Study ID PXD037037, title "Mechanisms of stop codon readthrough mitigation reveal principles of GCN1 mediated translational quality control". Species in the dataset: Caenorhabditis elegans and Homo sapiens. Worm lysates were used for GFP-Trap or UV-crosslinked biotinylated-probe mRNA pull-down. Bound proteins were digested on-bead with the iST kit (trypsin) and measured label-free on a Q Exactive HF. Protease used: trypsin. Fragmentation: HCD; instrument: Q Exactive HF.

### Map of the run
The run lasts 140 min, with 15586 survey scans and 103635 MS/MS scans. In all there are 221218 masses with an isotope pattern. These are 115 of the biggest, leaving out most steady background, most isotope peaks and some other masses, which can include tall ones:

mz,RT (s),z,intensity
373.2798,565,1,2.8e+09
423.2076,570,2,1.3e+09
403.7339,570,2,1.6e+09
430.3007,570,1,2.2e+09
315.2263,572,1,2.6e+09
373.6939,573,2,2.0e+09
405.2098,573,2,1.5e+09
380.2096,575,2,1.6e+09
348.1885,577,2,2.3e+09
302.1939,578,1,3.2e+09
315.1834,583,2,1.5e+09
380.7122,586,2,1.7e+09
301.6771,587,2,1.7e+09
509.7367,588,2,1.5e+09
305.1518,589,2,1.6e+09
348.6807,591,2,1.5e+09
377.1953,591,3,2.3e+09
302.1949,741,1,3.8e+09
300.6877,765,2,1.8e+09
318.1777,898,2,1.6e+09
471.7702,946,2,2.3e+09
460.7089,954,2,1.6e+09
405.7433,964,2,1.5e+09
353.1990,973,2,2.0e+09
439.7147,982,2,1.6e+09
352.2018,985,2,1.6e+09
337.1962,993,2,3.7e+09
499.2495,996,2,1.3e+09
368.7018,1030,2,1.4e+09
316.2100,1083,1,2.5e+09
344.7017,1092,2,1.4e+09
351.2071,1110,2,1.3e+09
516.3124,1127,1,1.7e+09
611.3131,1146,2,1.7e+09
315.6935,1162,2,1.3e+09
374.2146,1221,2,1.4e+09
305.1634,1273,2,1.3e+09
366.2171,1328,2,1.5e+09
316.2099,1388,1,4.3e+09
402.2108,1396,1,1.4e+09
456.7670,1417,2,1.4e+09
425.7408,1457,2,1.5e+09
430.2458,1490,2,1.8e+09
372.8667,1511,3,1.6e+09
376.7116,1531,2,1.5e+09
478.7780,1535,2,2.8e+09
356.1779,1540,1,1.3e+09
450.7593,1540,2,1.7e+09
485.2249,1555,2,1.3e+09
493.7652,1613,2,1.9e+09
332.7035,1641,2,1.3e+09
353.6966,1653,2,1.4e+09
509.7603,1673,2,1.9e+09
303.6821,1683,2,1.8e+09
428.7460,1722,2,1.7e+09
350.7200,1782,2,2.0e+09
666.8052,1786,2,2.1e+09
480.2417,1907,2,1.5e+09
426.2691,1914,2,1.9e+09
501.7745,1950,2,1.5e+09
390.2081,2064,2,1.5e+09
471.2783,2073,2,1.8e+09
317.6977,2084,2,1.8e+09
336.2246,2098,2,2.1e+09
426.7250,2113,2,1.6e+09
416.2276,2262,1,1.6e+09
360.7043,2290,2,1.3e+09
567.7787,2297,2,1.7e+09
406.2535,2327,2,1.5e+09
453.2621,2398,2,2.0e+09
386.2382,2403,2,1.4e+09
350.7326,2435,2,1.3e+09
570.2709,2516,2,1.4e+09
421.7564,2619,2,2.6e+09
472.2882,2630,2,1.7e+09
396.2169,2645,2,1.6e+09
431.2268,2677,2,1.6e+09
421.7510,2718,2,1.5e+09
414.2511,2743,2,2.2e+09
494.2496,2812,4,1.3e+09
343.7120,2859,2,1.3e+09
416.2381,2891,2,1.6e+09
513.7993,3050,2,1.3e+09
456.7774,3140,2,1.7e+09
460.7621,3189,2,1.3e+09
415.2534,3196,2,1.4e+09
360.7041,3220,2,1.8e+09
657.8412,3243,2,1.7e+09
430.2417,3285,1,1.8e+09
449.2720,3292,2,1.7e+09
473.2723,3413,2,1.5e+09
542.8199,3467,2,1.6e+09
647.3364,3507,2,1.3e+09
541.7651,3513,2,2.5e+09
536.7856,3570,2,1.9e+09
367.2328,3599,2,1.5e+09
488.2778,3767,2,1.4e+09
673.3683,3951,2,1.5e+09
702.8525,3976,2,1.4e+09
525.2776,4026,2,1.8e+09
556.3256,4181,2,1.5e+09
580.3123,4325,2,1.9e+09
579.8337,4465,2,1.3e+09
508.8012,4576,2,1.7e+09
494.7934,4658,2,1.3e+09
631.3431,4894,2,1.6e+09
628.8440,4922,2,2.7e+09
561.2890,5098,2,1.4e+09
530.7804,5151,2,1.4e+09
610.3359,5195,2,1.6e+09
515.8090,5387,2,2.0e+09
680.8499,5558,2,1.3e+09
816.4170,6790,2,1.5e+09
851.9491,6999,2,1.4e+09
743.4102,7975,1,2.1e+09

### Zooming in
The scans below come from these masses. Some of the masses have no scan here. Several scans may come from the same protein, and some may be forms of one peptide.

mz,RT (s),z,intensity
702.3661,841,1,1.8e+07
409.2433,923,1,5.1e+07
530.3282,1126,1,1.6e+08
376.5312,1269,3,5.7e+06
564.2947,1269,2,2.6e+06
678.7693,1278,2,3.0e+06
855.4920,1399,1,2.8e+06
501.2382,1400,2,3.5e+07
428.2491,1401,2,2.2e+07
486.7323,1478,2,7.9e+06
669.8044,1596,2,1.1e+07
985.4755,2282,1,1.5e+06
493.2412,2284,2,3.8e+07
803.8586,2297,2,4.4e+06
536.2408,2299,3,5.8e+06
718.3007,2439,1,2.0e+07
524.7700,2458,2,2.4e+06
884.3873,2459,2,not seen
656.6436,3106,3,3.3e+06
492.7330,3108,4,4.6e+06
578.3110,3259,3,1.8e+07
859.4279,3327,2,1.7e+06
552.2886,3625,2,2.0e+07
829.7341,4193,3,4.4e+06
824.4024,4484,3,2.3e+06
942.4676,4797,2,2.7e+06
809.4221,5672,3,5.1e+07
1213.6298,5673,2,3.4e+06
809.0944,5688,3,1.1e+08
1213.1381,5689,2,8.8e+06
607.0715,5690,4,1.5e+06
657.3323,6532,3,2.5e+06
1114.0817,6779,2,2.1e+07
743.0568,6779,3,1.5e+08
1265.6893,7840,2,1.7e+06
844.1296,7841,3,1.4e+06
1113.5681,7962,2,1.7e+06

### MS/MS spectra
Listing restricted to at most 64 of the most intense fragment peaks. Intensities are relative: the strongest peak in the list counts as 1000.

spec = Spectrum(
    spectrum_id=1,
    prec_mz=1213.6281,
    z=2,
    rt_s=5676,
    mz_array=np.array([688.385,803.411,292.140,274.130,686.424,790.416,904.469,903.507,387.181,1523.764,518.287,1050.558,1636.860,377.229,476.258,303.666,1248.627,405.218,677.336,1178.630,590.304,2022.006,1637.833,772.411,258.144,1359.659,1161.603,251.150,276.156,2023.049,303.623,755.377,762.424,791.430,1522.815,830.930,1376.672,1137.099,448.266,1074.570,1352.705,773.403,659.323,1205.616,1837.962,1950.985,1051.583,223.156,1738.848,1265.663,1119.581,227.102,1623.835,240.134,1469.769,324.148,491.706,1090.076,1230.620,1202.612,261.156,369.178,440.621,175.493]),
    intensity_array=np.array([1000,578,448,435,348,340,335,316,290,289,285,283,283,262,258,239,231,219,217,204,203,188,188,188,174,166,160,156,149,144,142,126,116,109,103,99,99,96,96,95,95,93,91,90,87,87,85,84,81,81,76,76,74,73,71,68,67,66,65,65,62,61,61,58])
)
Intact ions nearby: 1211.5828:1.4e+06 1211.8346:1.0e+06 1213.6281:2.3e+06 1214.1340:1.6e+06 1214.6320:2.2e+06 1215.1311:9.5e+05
Peak identities: 223.156 (internal HL-CO), 251.150 (internal HL), 258.144 (y2-H2O), 274.130 (b3-H2O), 276.156 (y2), 292.140 (b3), 377.229 (a4), 387.181 (y3-H2O), 405.218 (b4), 448.266 (a5), 476.258 (b5), 518.287 (y4), 590.304 (b6), 659.323 (b7-H2O), 677.336 (b7), 688.385 (y6), 762.424 (a8), 772.411 (b8-H2O), 773.403 (b8-NH3), 790.416 (b8), 803.411 (y7), 903.507 (b9), 904.469 (y8), 1050.558 (b10), 1074.570 (y10), 1161.603 (y11), 1178.630 (b11), 1230.620 (y12-H2O), 1248.627 (y12), 1265.663 (b12), 1352.705 (b13), 1359.659 (y13-NH3), 1376.672 (y13), 1522.815 (b15), 1523.764 (y14), 1623.835 (b16), 1636.860 (y15), 1738.848 (b17), 1950.985 (y18), 2022.006 (y19)
Best candidate: GPHLANSILFQSSGLTN(deam)GIIEEK, probability 99%
From: Guanine nucleotide-binding protein-like 3 (GNL3, Q9BVP2, Homo sapiens)

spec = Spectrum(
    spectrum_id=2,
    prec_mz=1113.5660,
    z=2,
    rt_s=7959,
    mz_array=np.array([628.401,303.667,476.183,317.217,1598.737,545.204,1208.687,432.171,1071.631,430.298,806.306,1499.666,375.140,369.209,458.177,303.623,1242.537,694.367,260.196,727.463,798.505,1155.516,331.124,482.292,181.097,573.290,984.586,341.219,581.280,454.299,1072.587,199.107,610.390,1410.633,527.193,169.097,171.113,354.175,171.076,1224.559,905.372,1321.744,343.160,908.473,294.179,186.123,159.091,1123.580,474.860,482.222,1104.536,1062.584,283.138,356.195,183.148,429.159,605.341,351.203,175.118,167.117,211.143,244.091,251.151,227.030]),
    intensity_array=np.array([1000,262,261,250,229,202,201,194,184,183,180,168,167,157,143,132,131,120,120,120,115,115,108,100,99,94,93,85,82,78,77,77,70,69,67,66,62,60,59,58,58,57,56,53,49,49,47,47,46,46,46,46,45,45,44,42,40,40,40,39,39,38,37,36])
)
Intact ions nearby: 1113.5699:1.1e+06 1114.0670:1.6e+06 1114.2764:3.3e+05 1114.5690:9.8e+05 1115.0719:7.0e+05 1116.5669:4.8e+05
Peak identities: none
Best candidate: none found

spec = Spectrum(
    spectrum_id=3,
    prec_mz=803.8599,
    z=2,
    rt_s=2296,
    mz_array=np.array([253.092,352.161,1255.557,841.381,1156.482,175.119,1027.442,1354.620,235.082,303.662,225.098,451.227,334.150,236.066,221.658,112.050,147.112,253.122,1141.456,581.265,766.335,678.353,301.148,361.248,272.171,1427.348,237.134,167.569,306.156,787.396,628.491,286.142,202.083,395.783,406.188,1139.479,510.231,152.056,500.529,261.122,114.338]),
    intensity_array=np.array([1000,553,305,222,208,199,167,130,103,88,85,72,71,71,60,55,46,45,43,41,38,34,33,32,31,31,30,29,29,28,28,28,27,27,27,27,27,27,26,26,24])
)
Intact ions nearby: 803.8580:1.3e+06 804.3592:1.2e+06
Peak identities: 175.119 (y1), 225.098 (a2), 235.082 (b2-H2O), 237.134 (internal HV), 253.092 (b2), 261.122 (internal PY), 334.150 (b3-H2O), 352.161 (b3), 451.227 (b4), 510.231 (y4), 581.265 (y5), 766.335 (b7), 841.381 (y7), 1027.442 (y9), 1156.482 (y10), 1255.557 (y11), 1354.620 (y12)
Best candidate: DHVVEGEPYAGYDR, probability 99%
From: Glycosaminoglycan xylosylkinase (FAM20B, O75063, Homo sapiens)

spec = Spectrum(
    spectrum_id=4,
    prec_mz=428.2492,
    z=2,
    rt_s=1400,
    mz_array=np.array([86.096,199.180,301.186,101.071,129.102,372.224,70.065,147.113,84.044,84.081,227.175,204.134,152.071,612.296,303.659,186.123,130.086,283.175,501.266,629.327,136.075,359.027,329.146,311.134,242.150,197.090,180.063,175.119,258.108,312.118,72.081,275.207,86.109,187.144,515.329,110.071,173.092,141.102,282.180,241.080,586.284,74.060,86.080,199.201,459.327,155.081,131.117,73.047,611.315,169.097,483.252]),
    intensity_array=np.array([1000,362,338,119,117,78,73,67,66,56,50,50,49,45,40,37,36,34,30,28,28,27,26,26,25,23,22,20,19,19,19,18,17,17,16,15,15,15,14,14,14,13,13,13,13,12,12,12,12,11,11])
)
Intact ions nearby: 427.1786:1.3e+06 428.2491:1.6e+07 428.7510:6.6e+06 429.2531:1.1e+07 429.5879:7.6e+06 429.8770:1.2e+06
Peak identities: 70.065 (imm P), 84.044 (imm E-H2O), 84.081 (imm K-NH3), 86.096 (imm L/I), 101.071 (imm Q), 129.102 (y1-H2O), 130.086 (y1-NH3), 141.102 (internal AP-CO), 147.113 (y1), 155.081 (internal PG), 169.097 (internal AP), 186.123 (y2-H2O), 199.180 (a2), 204.134 (y2), 227.175 (b2), 242.150 (internal LQ), 258.108 (internal QE), 283.175 (y3-H2O), 301.186 (y3), 311.134 (internal QEA-H2O), 329.146 (internal QEA), 372.224 (y4), 483.252 (y5-H2O), 501.266 (y5), 611.315 (y6-H2O), 612.296 (y6-NH3), 629.327 (y6)
Best candidate: LLQEAPGK, probability 99%
From: DNA-directed RNA polymerase, mitochondrial (POLRMT, O00411, Homo sapiens)

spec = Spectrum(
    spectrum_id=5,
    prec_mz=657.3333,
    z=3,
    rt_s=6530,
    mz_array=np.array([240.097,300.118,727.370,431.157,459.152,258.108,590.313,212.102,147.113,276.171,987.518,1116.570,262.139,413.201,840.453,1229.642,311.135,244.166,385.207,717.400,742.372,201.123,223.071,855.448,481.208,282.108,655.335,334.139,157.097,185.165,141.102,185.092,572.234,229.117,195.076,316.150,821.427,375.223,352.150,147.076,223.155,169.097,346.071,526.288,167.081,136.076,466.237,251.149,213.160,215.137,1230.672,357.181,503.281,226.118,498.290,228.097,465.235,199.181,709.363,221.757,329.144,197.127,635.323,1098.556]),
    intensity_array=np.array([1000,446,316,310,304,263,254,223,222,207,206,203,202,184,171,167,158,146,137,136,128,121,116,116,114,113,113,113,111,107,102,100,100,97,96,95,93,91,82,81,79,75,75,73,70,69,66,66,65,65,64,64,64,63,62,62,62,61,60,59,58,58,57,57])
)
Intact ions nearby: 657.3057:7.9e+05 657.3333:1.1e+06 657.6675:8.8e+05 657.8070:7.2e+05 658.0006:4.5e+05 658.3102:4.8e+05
Peak identities: 141.102 (internal AP-CO), 147.113 (y1), 157.097 (internal PS-CO), 167.081 (internal PS-H2O), 169.097 (internal AP), 185.092 (internal PS), 201.123 (internal DL-CO), 223.155 (internal LH-CO), 229.117 (internal DL), 240.097 (b2-H2O), 251.149 (internal LH), 258.108 (b2), 262.139 (y2), 282.108 (internal PSD-H2O), 300.118 (internal PSD), 311.135 (b3-H2O), 316.150 (internal SDL), 329.144 (b3), 375.223 (y3), 413.201 (internal PSDL), 466.237 (internal LHSQ), 503.281 (y4), 526.288 (internal PSDLL), 590.313 (y5), 709.363 (y6-H2O), 727.370 (y6), 821.427 (y14++), 840.453 (y7), 987.518 (y8), 1098.556 (y9-H2O), 1116.570 (y9), 1229.642 (y10)
Best candidate: EQAPSDLLEFLHSQIDK, probability 99%
From: Chondroitin sulfate N-acetylgalactosaminyltransferase 2 (CSGALNACT2, Q8N6G5, Homo sapiens)

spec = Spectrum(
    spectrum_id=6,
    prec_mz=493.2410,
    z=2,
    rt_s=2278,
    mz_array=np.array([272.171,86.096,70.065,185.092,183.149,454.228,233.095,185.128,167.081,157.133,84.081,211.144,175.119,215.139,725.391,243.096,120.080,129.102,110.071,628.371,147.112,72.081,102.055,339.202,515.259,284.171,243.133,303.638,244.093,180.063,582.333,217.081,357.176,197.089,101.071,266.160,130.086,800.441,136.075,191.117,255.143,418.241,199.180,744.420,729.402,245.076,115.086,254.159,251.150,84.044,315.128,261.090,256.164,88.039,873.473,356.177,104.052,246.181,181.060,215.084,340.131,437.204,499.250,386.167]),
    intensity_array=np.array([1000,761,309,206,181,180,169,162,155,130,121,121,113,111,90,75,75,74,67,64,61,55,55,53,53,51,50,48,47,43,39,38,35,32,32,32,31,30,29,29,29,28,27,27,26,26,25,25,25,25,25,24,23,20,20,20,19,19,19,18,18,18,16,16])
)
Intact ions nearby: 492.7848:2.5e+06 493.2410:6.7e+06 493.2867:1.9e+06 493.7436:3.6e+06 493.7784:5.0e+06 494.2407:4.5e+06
Peak identities: 70.065 (imm P), 84.044 (imm E-H2O), 86.096 (imm L/I), 88.039 (imm D), 101.071 (imm Q), 102.055 (a1), 104.052 (imm M), 175.119 (y1), 183.149 (internal PL-CO), 211.144 (internal PL), 233.095 (a2), 244.093 (internal QD), 254.159 (y2-H2O), 255.143 (y2-NH3), 261.090 (b2), 272.171 (y2), 339.202 (internal PLQ), 340.131 (b3-H2O), 357.176 (internal LQD), 454.228 (internal PLQD), 515.259 (y4), 725.391 (y6)
Best candidate: EMPLQDPR, probability 85%
From: Ubiquinol-cytochrome-c reductase complex assembly factor 3 (UQCC3, Q6UW78, Homo sapiens)
Probably mixed in: LAAFGQLHK, 2+, precursor 492.78. Ions: 147.112 (y1), 185.128 (b2), 256.164 (b3), 284.171 (y2), 582.333 (y5), 729.402 (y6), 800.441 (y7)

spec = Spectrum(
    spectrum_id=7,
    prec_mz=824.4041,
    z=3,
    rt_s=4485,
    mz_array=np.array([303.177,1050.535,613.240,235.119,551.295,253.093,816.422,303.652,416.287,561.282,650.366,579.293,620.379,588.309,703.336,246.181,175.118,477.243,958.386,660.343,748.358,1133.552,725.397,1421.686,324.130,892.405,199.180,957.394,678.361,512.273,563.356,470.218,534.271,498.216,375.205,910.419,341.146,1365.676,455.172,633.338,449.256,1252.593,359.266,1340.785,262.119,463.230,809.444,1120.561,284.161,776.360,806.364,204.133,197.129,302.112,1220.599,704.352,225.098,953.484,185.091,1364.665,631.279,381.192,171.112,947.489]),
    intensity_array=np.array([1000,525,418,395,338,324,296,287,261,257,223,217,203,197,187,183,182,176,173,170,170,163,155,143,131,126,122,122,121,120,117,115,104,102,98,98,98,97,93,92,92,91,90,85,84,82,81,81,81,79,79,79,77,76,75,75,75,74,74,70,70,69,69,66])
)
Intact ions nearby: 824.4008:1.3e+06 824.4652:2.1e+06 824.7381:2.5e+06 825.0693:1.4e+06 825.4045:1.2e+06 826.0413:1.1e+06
Peak identities: 175.118 (y1), 262.119 (a3), 284.161 (internal SPV), 303.177 (y2), 324.130 (internal AHD), 455.172 (internal MAHD), 463.230 (internal HDPI), 470.218 (a5), 477.243 (y8++), 498.216 (b5), 512.273 (internal PVLSD), 534.271 (internal PHLDA), 588.309 (y5), 613.240 (b6), 633.338 (internal PHLDAV), 703.336 (y6), 816.422 (y7), 892.405 (b9-H2O), 910.419 (b9), 953.484 (y8), 1050.535 (y9), 1252.593 (y11), 1365.676 (y12), 1421.686 (b14)
Best candidate: SAMAHDPISPVLSDPHLDAVDQR, probability 99%
From: Glycosaminoglycan xylosylkinase (FAM20B, O75063, Homo sapiens)

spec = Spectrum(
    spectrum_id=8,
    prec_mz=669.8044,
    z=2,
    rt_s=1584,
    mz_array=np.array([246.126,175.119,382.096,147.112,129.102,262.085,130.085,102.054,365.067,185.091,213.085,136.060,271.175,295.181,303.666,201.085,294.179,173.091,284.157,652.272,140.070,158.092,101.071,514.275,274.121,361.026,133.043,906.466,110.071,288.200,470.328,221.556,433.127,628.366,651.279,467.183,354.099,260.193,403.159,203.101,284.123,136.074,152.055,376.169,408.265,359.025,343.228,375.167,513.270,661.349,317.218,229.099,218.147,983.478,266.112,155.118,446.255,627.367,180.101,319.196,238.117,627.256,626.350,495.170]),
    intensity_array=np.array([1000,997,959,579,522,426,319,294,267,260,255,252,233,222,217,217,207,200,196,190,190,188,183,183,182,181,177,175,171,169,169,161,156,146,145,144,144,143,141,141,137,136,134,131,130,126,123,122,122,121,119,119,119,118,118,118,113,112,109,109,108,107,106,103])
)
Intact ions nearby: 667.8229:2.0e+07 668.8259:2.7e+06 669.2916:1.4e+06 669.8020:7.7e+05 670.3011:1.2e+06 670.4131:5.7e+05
Peak identities: 101.071 (imm Q), 102.054 (imm E), 129.102 (y1-H2O), 130.085 (y1-NH3), 133.043 (a1), 147.112 (y1), 246.126 (a2), 260.193 (y2), 274.121 (b2), 317.218 (y3), 375.167 (a3), 403.159 (b3), 446.255 (y4), 661.349 (y6)
Best candidate: C(cam)LEQM(ox)SQEGLK, probability 99%
From: DNA-directed RNA polymerase, mitochondrial (POLRMT, O00411, Homo sapiens)

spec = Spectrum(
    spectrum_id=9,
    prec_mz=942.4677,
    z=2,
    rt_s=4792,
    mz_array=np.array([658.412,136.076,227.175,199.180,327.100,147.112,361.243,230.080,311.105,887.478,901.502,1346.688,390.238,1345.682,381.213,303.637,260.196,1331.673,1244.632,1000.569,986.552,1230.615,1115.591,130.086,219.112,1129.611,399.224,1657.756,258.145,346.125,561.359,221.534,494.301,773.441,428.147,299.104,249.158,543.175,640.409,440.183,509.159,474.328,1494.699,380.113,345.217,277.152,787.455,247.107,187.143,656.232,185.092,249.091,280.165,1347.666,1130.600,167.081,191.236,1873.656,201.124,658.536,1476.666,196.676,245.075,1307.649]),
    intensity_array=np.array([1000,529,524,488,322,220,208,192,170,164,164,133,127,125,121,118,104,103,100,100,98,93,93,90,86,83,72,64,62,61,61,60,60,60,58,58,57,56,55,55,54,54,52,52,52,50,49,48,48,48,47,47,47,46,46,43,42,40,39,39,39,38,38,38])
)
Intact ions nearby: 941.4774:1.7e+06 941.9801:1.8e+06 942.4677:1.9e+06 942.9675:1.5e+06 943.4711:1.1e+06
Peak identities: none
Best candidate: unknown

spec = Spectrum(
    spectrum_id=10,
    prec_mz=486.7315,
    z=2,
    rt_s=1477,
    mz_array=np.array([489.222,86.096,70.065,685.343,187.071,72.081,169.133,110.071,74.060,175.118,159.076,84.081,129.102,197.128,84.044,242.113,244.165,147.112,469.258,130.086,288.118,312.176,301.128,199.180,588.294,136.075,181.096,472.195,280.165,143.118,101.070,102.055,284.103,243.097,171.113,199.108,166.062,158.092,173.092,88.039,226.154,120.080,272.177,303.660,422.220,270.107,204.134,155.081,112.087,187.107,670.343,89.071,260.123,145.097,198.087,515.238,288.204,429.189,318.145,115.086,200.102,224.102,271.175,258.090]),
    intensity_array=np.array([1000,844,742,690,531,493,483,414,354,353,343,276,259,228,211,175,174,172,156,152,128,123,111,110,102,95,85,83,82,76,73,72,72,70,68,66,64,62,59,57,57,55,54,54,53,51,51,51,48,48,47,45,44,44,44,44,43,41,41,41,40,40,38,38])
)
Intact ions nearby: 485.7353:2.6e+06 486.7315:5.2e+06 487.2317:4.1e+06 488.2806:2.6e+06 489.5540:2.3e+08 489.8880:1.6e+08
Peak identities: 70.065 (imm P), 72.081 (imm V), 74.060 (imm T), 88.039 (a1), 112.087 (imm R-NH3), 145.097 (internal AT-CO), 155.081 (internal AT-H2O), 158.092 (y1-NH3), 159.076 (a2), 169.133 (internal PV-CO), 171.113 (internal TP-CO), 173.092 (internal AT), 175.118 (y1), 181.096 (internal TP-H2O), 187.071 (b2), 197.128 (internal PV), 199.108 (internal TP), 258.090 (internal PC(cam)), 260.123 (a3), 270.107 (b3-H2O), 288.118 (b3), 472.195 (y4-NH3), 489.222 (y4), 588.294 (y5), 685.343 (y6)
Best candidate: DATPVPC(cam)GR, probability 99%
From: DNA-directed RNA polymerase, mitochondrial (POLRMT, O00411, Homo sapiens)

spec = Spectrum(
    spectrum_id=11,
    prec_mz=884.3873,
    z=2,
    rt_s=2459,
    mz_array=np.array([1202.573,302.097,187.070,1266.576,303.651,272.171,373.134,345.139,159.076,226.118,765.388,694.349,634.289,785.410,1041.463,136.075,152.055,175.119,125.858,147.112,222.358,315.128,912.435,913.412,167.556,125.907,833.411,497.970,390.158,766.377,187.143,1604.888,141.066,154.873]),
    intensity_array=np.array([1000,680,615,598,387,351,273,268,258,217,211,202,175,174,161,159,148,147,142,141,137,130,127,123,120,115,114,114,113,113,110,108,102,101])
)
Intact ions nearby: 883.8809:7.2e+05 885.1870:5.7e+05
Peak identities: 159.076 (a2), 175.119 (y1), 187.070 (b2), 226.118 (internal QP), 272.171 (y2), 302.097 (b3), 315.128 (internal DAQ), 345.139 (a4), 373.134 (b4), 694.349 (y6), 765.388 (y7), 1041.463 (y9), 1202.573 (y11-CH4SO), 1266.576 (y11)
Best candidate: GEDAQPQEM(ox)ASTSFPR isolated at M+1, probability 99%
From: Zinc finger protein 275 (ZNF275, Q9NSD4, Homo sapiens)

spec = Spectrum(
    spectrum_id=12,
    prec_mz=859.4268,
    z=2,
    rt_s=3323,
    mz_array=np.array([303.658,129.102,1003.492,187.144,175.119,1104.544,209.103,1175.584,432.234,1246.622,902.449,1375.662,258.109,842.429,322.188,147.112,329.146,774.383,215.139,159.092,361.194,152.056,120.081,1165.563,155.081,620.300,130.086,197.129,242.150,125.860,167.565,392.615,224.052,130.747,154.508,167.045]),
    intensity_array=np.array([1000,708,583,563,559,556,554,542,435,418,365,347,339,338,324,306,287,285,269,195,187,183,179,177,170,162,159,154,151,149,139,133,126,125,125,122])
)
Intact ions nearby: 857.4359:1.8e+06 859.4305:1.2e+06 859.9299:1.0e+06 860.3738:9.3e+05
Peak identities: 159.092 (imm W), 175.119 (y1), 187.144 (a2), 197.129 (b2-H2O), 215.139 (b2), 242.150 (internal LQ), 258.109 (internal QE), 329.146 (internal QEA), 361.194 (y2), 432.234 (y3), 774.383 (y6), 902.449 (y7), 1003.492 (y8), 1104.544 (y9), 1175.584 (y10), 1246.622 (y11), 1375.662 (y12)
Best candidate: TLQEAATTQENVAWR, probability 99%
From: Ubiquinol-cytochrome-c reductase complex assembly factor 3 (UQCC3, Q6UW78, Homo sapiens)

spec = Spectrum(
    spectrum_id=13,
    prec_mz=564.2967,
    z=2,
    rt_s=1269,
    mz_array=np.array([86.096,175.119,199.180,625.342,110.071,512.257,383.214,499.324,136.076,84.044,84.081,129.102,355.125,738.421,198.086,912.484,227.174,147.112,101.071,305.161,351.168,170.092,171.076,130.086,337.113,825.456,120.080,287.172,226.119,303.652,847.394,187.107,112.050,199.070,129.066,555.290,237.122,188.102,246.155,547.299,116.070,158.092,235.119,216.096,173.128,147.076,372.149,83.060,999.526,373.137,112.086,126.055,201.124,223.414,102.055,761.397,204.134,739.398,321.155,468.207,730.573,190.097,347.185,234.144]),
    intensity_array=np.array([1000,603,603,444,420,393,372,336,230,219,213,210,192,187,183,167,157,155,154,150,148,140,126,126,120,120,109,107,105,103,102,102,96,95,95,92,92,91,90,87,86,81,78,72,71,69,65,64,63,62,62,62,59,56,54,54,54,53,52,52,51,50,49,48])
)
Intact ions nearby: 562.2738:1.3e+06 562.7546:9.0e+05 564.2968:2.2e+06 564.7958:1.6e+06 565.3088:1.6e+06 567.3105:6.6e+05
Peak identities: 84.044 (imm E-H2O), 86.096 (imm L/I), 101.071 (a1), 102.055 (imm E), 110.071 (imm H), 112.086 (imm R-NH3), 158.092 (y1-NH3), 173.128 (internal SL-CO), 175.119 (y1), 188.102 (a2), 198.086 (b2-H2O), 199.070 (b2-NH3), 199.180 (internal LL-CO), 201.124 (internal SL), 216.096 (b2), 227.174 (internal LL), 246.155 (y2), 372.149 (b4-H2O), 373.137 (b4-NH3), 383.214 (y3), 512.257 (y4), 555.290 (precursor-H2O++), 625.342 (y5), 738.421 (y6), 825.456 (y7), 912.484 (y8), 999.526 (y9)
Best candidate: QSSSLLEHAR, probability 90%
From: Zinc finger protein 275 (ZNF275, Q9NSD4, Homo sapiens)

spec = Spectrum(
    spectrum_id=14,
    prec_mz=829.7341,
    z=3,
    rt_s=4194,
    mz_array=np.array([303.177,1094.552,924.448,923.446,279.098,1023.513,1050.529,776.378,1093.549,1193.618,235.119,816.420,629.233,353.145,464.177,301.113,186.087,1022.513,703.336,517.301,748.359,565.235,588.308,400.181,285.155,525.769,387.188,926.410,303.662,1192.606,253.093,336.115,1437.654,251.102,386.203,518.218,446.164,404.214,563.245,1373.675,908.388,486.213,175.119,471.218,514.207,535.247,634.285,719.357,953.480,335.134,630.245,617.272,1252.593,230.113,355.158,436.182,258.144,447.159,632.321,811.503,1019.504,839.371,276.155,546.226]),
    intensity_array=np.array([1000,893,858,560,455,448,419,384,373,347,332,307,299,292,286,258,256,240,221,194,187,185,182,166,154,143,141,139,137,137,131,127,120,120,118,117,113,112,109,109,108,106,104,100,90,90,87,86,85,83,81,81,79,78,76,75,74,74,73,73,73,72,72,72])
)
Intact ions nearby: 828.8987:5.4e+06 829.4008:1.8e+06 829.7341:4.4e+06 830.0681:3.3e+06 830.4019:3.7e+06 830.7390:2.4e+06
Against scan 7, the neutral mass is about 15.99 Da heavier. Shared peaks include that scan's y1, y2, y5, y6, y7, y8, y9 and y11. Moved by the same mass: that scan's b5 to 514.207, b6 to 629.233, b9 to 926.410, b14 to 1437.654.
Peak identities: 175.119 (y1), 303.177 (y2), 486.213 (a5), 514.207 (b5), 525.769 (y9++), 565.235 (b6-CH4SO), 588.308 (y5), 629.233 (b6), 703.336 (y6), 816.420 (y7), 839.371 (b8), 908.388 (b9-H2O), 926.410 (b9), 953.480 (y8), 1050.529 (y9), 1252.593 (y11), 1373.675 (b14-CH4SO), 1437.654 (b14)
Best candidate: SAM(ox)AHDPISPVLSDPHLDAVDQR, probability 99%
From: Glycosaminoglycan xylosylkinase (FAM20B, O75063, Homo sapiens)

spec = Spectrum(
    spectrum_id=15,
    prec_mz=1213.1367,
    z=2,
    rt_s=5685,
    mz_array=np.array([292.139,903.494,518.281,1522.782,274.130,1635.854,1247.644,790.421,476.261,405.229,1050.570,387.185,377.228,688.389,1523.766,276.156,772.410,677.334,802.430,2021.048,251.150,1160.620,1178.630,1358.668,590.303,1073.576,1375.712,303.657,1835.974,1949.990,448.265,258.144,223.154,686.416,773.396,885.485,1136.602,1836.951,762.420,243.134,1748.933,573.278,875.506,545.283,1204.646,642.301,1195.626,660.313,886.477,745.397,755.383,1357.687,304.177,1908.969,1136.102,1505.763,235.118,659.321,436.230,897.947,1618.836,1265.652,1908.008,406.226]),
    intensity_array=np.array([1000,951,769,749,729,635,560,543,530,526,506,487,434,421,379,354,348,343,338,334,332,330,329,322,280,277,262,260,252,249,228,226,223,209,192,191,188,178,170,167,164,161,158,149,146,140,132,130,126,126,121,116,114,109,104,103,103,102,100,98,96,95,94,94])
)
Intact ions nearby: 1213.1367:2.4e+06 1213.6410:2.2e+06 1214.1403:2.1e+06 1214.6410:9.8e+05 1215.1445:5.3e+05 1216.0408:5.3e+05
Relative to scan 1, the neutral mass is about 0.98 Da lighter. The peaks in common include that scan's b9, b10, b11, b12, b15, y2, y4 and y6. Moved by the same mass: scan 1's y7 to 802.430, y10 to 1073.576, y11 to 1160.620, y12 to 1247.644, y13 to 1375.712.
Peak identities: 223.154 (internal HL-CO), 235.118 (internal PH), 243.134 (internal IE), 251.150 (internal HL), 258.144 (y2-H2O), 274.130 (b3-H2O), 276.156 (y2), 292.139 (b3), 377.228 (a4), 387.185 (y3-H2O), 405.229 (b4), 436.230 (internal HLAN), 448.265 (a5), 476.261 (b5), 518.281 (y4), 573.278 (b6-NH3), 590.303 (b6), 659.321 (b7-H2O), 660.313 (b7-NH3), 677.334 (b7), 688.389 (y6), 762.420 (a8), 772.410 (b8-H2O), 773.396 (b8-NH3), 790.421 (b8), 802.430 (y7), 875.506 (a9), 885.485 (b9-H2O), 886.477 (b9-NH3), 897.947 (b18++), 903.494 (b9), 1050.570 (b10), 1073.576 (y10), 1136.102 (y21++), 1136.602 (y21++ iso1), 1160.620 (y11), 1178.630 (b11), 1204.646 (precursor-NH3++), 1247.644 (y12), 1265.652 (b12), 1357.687 (y13-H2O), 1358.668 (y13-NH3), 1375.712 (y13), 1505.763 (b15-NH3), 1522.782 (b15), 1618.836 (y15-NH3), 1635.854 (y15), 1748.933 (y16), 1835.974 (y17), 1908.008 (b19), 1949.990 (y18), 2021.048 (b20)
Best candidate: GPHLANSILFQSSGLTNGIIEEK, probability 99%
From: Guanine nucleotide-binding protein-like 3 (GNL3, Q9BVP2, Homo sapiens)

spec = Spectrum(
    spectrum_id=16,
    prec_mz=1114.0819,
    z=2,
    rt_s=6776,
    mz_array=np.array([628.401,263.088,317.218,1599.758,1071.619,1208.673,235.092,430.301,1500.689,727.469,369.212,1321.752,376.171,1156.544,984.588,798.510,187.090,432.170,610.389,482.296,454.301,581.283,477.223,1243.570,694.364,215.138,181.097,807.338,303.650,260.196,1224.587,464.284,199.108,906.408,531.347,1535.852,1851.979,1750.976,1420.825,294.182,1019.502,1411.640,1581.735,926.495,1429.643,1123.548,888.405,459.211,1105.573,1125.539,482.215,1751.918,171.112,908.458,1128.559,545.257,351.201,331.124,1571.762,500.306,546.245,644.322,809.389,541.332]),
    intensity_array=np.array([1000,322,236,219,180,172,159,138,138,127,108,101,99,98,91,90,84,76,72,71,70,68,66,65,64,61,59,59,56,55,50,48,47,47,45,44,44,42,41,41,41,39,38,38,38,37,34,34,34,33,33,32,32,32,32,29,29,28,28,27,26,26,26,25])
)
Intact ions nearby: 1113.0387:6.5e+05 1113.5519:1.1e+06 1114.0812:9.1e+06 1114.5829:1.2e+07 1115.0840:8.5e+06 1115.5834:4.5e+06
Peak identities: 171.112 (internal AV), 181.097 (internal PT-H2O), 199.108 (internal PT), 215.138 (internal IT), 235.092 (a2), 260.196 (y2), 263.088 (b2), 317.218 (y3), 331.124 (internal SQD), 369.212 (internal AVPT), 376.171 (b3), 430.301 (y4), 432.170 (internal TSQD), 459.211 (b4-H2O), 477.223 (b4), 482.215 (internal HSWA), 482.296 (internal PTLGL), 531.347 (y5), 546.245 (b5-H2O), 610.389 (y6-H2O), 628.401 (y6), 727.469 (y7), 798.510 (y8), 807.338 (b7), 906.408 (b8), 926.495 (y17++), 984.588 (y9), 1071.619 (y10), 1105.573 (precursor-NH3++), 1156.544 (b10), 1208.673 (y11), 1243.570 (b11), 1321.752 (y12), 1411.640 (b12-H2O), 1420.825 (y13), 1429.643 (b12), 1500.689 (b13), 1535.852 (y14), 1571.762 (a14), 1581.735 (b14-H2O), 1599.758 (b14), 1851.979 (y17)
Best candidate: MMITSQDVLHSWAVPTLGLK, probability 99%
From: Cytochrome c oxidase subunit 2 (MT-CO2, P00403, Homo sapiens)

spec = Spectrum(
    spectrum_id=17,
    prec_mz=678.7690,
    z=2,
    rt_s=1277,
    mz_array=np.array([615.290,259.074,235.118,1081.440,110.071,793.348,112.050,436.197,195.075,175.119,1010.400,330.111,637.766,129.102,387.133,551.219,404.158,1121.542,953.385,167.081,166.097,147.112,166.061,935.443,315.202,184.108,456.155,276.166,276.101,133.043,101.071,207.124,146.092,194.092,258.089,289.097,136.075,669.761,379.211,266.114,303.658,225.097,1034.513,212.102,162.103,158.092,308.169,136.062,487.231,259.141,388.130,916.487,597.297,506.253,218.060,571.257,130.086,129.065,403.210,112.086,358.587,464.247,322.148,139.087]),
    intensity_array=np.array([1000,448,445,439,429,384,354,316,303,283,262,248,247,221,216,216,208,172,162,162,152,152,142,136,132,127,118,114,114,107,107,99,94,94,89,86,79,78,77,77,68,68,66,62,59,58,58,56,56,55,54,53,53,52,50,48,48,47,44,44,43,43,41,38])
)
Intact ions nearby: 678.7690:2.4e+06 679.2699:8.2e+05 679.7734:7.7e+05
Peak identities: 101.071 (a1), 112.086 (imm R-NH3), 133.043 (imm C(cam)), 158.092 (y1-NH3), 175.119 (y1), 212.102 (b2-CH4SO), 258.089 (b2-H2O), 259.074 (b2-NH3), 259.141 (y2-NH3), 276.101 (b2), 276.166 (y2), 289.097 (internal AGC(cam)), 330.111 (b3-NH3), 387.133 (b4-NH3), 404.158 (b4), 436.197 (y3), 551.219 (y4), 669.761 (precursor-H2O++), 793.348 (y6), 953.385 (y7), 1010.400 (y8), 1081.440 (y9)
Best candidate: QM(ox)AGC(cam)LEDC(cam)TR, probability 99%
From: DNA-directed RNA polymerase, mitochondrial (POLRMT, O00411, Homo sapiens)

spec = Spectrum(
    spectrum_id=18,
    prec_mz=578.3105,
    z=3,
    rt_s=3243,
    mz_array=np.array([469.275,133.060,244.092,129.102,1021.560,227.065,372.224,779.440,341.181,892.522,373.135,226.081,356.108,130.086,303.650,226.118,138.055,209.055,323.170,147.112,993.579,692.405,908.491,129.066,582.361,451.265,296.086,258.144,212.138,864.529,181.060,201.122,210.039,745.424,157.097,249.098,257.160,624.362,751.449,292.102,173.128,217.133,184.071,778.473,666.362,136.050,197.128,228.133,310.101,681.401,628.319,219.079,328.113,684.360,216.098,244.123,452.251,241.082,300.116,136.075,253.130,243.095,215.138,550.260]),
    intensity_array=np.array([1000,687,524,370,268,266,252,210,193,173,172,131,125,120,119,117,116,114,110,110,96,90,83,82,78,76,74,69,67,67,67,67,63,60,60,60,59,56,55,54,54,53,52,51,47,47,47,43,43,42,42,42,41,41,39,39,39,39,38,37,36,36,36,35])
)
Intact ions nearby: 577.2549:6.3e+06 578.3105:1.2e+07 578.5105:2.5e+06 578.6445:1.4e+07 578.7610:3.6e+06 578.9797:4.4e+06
Peak identities: 129.102 (y1-H2O), 130.086 (y1-NH3), 147.112 (y1), 173.128 (internal LS-CO), 197.128 (internal PV), 201.122 (internal LS), 216.098 (a2), 226.081 (b2-H2O), 226.118 (internal PQ), 227.065 (b2-NH3), 244.092 (b2), 257.160 (y2-H2O), 258.144 (y2-NH3), 323.170 (internal PPQ), 356.108 (b3-NH3), 372.224 (y3), 373.135 (b3), 451.265 (y4-H2O), 452.251 (y4-NH3), 469.275 (y4), 582.361 (y5), 624.362 (y11++), 692.405 (internal PREPVL), 745.424 (y13++), 778.473 (y7)
Best candidate: DQELSPREPVLPPQK, probability 99%
From: NADH dehydrogenase [ubiquinone] 1 beta subcomplex subunit 6 (NDUFB6, O95139, Homo sapiens)

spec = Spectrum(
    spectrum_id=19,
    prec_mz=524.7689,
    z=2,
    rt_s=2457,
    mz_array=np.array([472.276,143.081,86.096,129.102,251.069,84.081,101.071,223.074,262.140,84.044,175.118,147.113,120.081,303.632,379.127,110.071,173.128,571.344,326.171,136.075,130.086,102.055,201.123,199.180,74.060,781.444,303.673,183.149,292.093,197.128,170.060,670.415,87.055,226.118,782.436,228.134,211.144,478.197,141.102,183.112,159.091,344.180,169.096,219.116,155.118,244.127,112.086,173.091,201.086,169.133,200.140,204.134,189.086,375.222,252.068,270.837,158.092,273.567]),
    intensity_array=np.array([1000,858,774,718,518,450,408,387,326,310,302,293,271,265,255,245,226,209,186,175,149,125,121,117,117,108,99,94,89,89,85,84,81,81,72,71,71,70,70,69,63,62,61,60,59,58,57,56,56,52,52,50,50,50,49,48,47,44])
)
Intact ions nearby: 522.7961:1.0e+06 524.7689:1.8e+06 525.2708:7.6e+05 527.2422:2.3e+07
Peak identities: 84.044 (imm Q-NH3), 84.081 (imm K-NH3), 86.096 (imm L/I), 101.071 (imm Q), 129.102 (y1-H2O), 130.086 (y1-NH3), 147.113 (y1), 223.074 (a2), 244.127 (y2-H2O), 251.069 (b2), 262.140 (y2), 326.171 (internal PLD), 375.222 (y3), 379.127 (b3), 472.276 (y4), 478.197 (b4), 571.344 (y5), 670.415 (y6), 781.444 (y7-NH3)
Best candidate: SM(diox)QVVPLDK, probability 85%
From: Guanine nucleotide-binding protein-like 3 (GNL3, Q9BVP2, Homo sapiens)

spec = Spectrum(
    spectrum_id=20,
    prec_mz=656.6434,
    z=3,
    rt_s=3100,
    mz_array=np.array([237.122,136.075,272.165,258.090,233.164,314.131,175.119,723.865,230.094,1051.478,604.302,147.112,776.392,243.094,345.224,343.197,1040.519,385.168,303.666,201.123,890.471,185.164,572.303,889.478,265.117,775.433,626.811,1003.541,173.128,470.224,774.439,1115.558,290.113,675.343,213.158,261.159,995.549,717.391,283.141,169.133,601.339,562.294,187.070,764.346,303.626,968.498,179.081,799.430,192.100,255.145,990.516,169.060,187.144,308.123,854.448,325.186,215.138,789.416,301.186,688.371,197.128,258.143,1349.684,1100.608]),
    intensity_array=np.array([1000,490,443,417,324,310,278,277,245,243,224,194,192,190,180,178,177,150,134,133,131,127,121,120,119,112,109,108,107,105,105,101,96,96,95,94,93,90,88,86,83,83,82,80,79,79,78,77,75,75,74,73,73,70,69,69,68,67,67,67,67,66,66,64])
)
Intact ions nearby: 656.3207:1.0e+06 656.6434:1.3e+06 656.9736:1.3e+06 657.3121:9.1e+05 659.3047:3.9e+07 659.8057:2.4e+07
Peak identities: 136.075 (imm Y), 175.119 (y1), 237.122 (a2), 258.143 (internal LGS), 265.117 (b2), 345.224 (y3), 604.302 (y6), 626.811 (y11++), 675.343 (y12++), 717.391 (y7), 723.865 (y13++), 854.448 (y8), 968.498 (y9), 1115.558 (y10), 1349.684 (y12)
Best candidate: TYPC(cam)PPHFNHLGSDVAR, probability 99%
From: DNA-directed RNA polymerase, mitochondrial (POLRMT, O00411, Homo sapiens)

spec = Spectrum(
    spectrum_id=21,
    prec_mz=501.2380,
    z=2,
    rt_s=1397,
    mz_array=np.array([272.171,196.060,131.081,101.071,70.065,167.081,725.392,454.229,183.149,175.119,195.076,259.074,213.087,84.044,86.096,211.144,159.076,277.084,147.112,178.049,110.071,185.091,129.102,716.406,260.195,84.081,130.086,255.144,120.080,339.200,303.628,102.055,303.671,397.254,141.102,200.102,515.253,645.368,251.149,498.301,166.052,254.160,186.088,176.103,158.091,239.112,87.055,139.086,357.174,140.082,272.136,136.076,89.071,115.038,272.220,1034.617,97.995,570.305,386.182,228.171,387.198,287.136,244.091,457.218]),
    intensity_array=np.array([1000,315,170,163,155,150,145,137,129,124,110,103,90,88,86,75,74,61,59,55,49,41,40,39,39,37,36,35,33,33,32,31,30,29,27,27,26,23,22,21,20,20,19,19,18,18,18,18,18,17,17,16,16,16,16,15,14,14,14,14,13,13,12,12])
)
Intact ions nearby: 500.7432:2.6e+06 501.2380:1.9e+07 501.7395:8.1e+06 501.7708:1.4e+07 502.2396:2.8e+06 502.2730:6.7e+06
Compared with scan 6, this peptide measures about 15.99 Da heavier. Recurring here: that scan's y1, y2, y4 and y6. Shifted by that mass: scan 6's b2 to 277.084.
Peak identities: 70.065 (imm P), 84.044 (imm E-H2O), 86.096 (imm L/I), 101.071 (imm Q), 102.055 (a1), 158.091 (y1-NH3), 175.119 (y1), 183.149 (internal PL-CO), 211.144 (internal PL), 213.087 (b2-CH4SO), 244.091 (internal QD), 254.160 (y2-H2O), 255.144 (y2-NH3), 259.074 (b2-H2O), 272.171 (y2), 277.084 (b2), 339.200 (internal PLQ), 357.174 (internal LQD), 387.198 (y3), 454.229 (internal PLQD), 515.253 (y4), 725.392 (y6)
Best candidate: EM(ox)PLQDPR, probability 99%
From: Ubiquinol-cytochrome-c reductase complex assembly factor 3 (UQCC3, Q6UW78, Homo sapiens)
Probably mixed in: SAQAFTHLK, 2+, precursor 501.77. Ions: 147.112 (y1), 159.076 (b2), 260.195 (y2), 287.136 (b3), 397.254 (y3), 498.301 (y4), 645.368 (y5), 716.406 (y6)

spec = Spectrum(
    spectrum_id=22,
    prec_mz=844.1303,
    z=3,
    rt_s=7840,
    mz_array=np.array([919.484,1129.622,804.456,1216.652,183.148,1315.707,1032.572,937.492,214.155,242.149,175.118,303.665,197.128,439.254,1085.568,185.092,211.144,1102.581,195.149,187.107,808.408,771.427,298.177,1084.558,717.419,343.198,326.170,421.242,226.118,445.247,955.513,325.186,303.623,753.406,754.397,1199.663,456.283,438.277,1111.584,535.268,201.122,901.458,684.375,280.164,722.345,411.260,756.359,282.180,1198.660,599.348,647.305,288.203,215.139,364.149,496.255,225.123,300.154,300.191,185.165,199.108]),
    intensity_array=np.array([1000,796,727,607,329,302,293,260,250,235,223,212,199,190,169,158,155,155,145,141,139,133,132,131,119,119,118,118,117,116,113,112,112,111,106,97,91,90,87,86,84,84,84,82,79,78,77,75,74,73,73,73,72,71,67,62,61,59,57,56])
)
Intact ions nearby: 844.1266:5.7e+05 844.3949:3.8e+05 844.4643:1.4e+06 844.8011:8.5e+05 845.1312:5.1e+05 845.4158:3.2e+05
Peak identities: 175.118 (y1), 183.148 (internal PL-CO), 185.092 (internal SP), 187.107 (internal VS), 197.128 (internal IT-H2O), 211.144 (internal PL), 214.155 (a2), 215.139 (internal IT), 225.123 (b2-NH3), 242.149 (b2), 280.164 (internal SPL-H2O), 282.180 (internal IVS-H2O), 288.203 (y2), 298.177 (internal SPL), 300.191 (internal IVS), 325.186 (b3-H2O), 326.170 (b3-NH3), 343.198 (b3), 438.277 (b4-H2O), 439.254 (b4-NH3), 445.247 (internal PSFI), 456.283 (b4), 717.419 (y7), 753.406 (b7-H2O), 754.397 (b7-NH3), 771.427 (b7), 804.456 (y8), 919.484 (y9), 937.492 (b9-H2O), 955.513 (b9), 1032.572 (y10), 1084.558 (b10-H2O), 1085.568 (b10-H2O iso1), 1102.581 (b10), 1129.622 (y11), 1216.652 (y12), 1315.707 (y13)
Best candidate: QITIIDSPSFIVSPLN(deam)SSSALALR, probability 99%
From: Guanine nucleotide-binding protein-like 3 (GNL3, Q9BVP2, Homo sapiens)

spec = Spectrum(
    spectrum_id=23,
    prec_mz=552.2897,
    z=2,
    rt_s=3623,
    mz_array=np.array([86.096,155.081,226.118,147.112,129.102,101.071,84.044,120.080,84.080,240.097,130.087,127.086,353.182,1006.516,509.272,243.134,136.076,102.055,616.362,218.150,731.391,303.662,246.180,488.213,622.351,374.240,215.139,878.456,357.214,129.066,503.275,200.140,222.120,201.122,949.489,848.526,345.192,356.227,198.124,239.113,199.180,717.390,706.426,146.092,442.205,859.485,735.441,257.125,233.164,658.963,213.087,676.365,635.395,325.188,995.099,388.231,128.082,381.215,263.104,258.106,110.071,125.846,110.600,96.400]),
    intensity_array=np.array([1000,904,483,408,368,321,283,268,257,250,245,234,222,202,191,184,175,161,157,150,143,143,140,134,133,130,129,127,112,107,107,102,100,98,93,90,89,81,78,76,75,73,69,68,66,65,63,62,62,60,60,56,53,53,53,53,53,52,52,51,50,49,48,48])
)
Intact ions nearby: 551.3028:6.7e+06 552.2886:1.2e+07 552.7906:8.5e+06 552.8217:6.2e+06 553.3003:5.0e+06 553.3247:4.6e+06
Peak identities: 84.044 (imm E-H2O), 84.080 (imm K-NH3), 86.096 (imm L/I), 101.071 (imm Q), 102.055 (imm E), 120.080 (imm F), 127.086 (a2), 129.066 (internal GA), 129.102 (y1-H2O), 130.087 (y1-NH3), 147.112 (y1), 155.081 (b2), 198.124 (a3), 215.139 (internal LE-CO), 226.118 (b3), 240.097 (internal EQ-H2O), 243.134 (internal LE), 246.180 (y2), 258.106 (internal EQ), 356.227 (y3-H2O), 357.214 (y3-NH3), 374.240 (y3), 488.213 (b5), 503.275 (y4), 616.362 (y5), 731.391 (y6), 878.456 (y7), 949.489 (y8), 1006.516 (y9)
Best candidate: PGAFDLEQVK, probability 99%
From: DNA-directed RNA polymerase, mitochondrial (POLRMT, O00411, Homo sapiens)

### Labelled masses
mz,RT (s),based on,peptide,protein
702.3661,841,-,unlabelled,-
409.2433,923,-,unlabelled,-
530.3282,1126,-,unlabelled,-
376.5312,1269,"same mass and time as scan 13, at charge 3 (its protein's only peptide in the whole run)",QSSSLLEHAR,ZNF275 (rests on one peptide)
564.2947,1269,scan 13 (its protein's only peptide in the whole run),QSSSLLEHAR,ZNF275 (rests on one peptide)
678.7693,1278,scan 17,QM(ox)AGC(cam)LEDC(cam)TR,POLRMT
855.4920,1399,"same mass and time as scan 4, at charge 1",LLQEAPGK,POLRMT
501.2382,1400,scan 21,EM(ox)PLQDPR,UQCC3
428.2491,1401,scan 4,LLQEAPGK,POLRMT
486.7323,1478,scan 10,DATPVPC(cam)GR,POLRMT
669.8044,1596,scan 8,C(cam)LEQM(ox)SQEGLK,POLRMT
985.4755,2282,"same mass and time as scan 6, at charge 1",EMPLQDPR,UQCC3
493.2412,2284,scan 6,EMPLQDPR,UQCC3
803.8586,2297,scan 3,DHVVEGEPYAGYDR,FAM20B
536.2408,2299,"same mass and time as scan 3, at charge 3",DHVVEGEPYAGYDR,FAM20B
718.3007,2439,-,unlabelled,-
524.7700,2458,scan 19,SM(diox)QVVPLDK,GNL3
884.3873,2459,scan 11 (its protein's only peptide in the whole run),GEDAQPQEM(ox)ASTSFPR isolated at M+1,ZNF275 (rests on one peptide)
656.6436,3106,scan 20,TYPC(cam)PPHFNHLGSDVAR,POLRMT
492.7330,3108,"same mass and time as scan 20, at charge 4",TYPC(cam)PPHFNHLGSDVAR,POLRMT
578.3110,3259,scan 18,DQELSPREPVLPPQK,NDUFB6
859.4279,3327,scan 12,TLQEAATTQENVAWR,UQCC3
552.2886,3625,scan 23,PGAFDLEQVK,POLRMT
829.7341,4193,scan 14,SAM(ox)AHDPISPVLSDPHLDAVDQR,FAM20B
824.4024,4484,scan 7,SAMAHDPISPVLSDPHLDAVDQR,FAM20B
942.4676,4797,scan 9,unlabelled,-
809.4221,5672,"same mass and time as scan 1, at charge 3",GPHLANSILFQSSGLTN(deam)GIIEEK,GNL3
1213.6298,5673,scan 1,GPHLANSILFQSSGLTN(deam)GIIEEK,GNL3
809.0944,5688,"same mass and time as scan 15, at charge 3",GPHLANSILFQSSGLTNGIIEEK,GNL3
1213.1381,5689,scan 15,GPHLANSILFQSSGLTNGIIEEK,GNL3
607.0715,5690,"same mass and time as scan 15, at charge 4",GPHLANSILFQSSGLTNGIIEEK,GNL3
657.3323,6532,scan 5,EQAPSDLLEFLHSQIDK,CSGALNACT2
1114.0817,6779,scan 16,MMITSQDVLHSWAVPTLGLK,MT-CO2
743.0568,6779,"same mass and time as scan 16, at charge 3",MMITSQDVLHSWAVPTLGLK,MT-CO2
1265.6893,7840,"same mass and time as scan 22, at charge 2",QITIIDSPSFIVSPLN(deam)SSSALALR,GNL3
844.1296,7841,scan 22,QITIIDSPSFIVSPLN(deam)SSSALALR,GNL3
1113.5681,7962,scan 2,unlabelled,-

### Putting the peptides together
- Scans 1, 15, 19 and 22: 3 peptides of Guanine nucleotide-binding protein-like 3 (GNL3, Q9BVP2, Homo sapiens). These scans cover residues 291-323 and 445-467 of its 549 residues.
- Scans 3, 7 and 14: 2 peptides of Glycosaminoglycan xylosylkinase (FAM20B, O75063, Homo sapiens). These scans cover residues 130-143 and 356-378 of its 409 residues.
- Scans 4, 8, 10, 17, 20 and 23: 6 peptides of DNA-directed RNA polymerase, mitochondrial (POLRMT, O00411, Homo sapiens). These scans cover residues 113-121, 170-180, 194-201, 319-329, 806-822 and 1214-1223 of its 1230 residues.
- Scans 6, 12 and 21: 2 peptides of Ubiquinol-cytochrome-c reductase complex assembly factor 3 (UQCC3, Q6UW78, Homo sapiens). These scans cover residues 41-48 and 63-77 of its 93 residues.
- Scans 11 and 13: 2 peptides of Zinc finger protein 275 (ZNF275, Q9NSD4, Homo sapiens). These scans cover residues 56-71 and 332-341 of its 429 residues.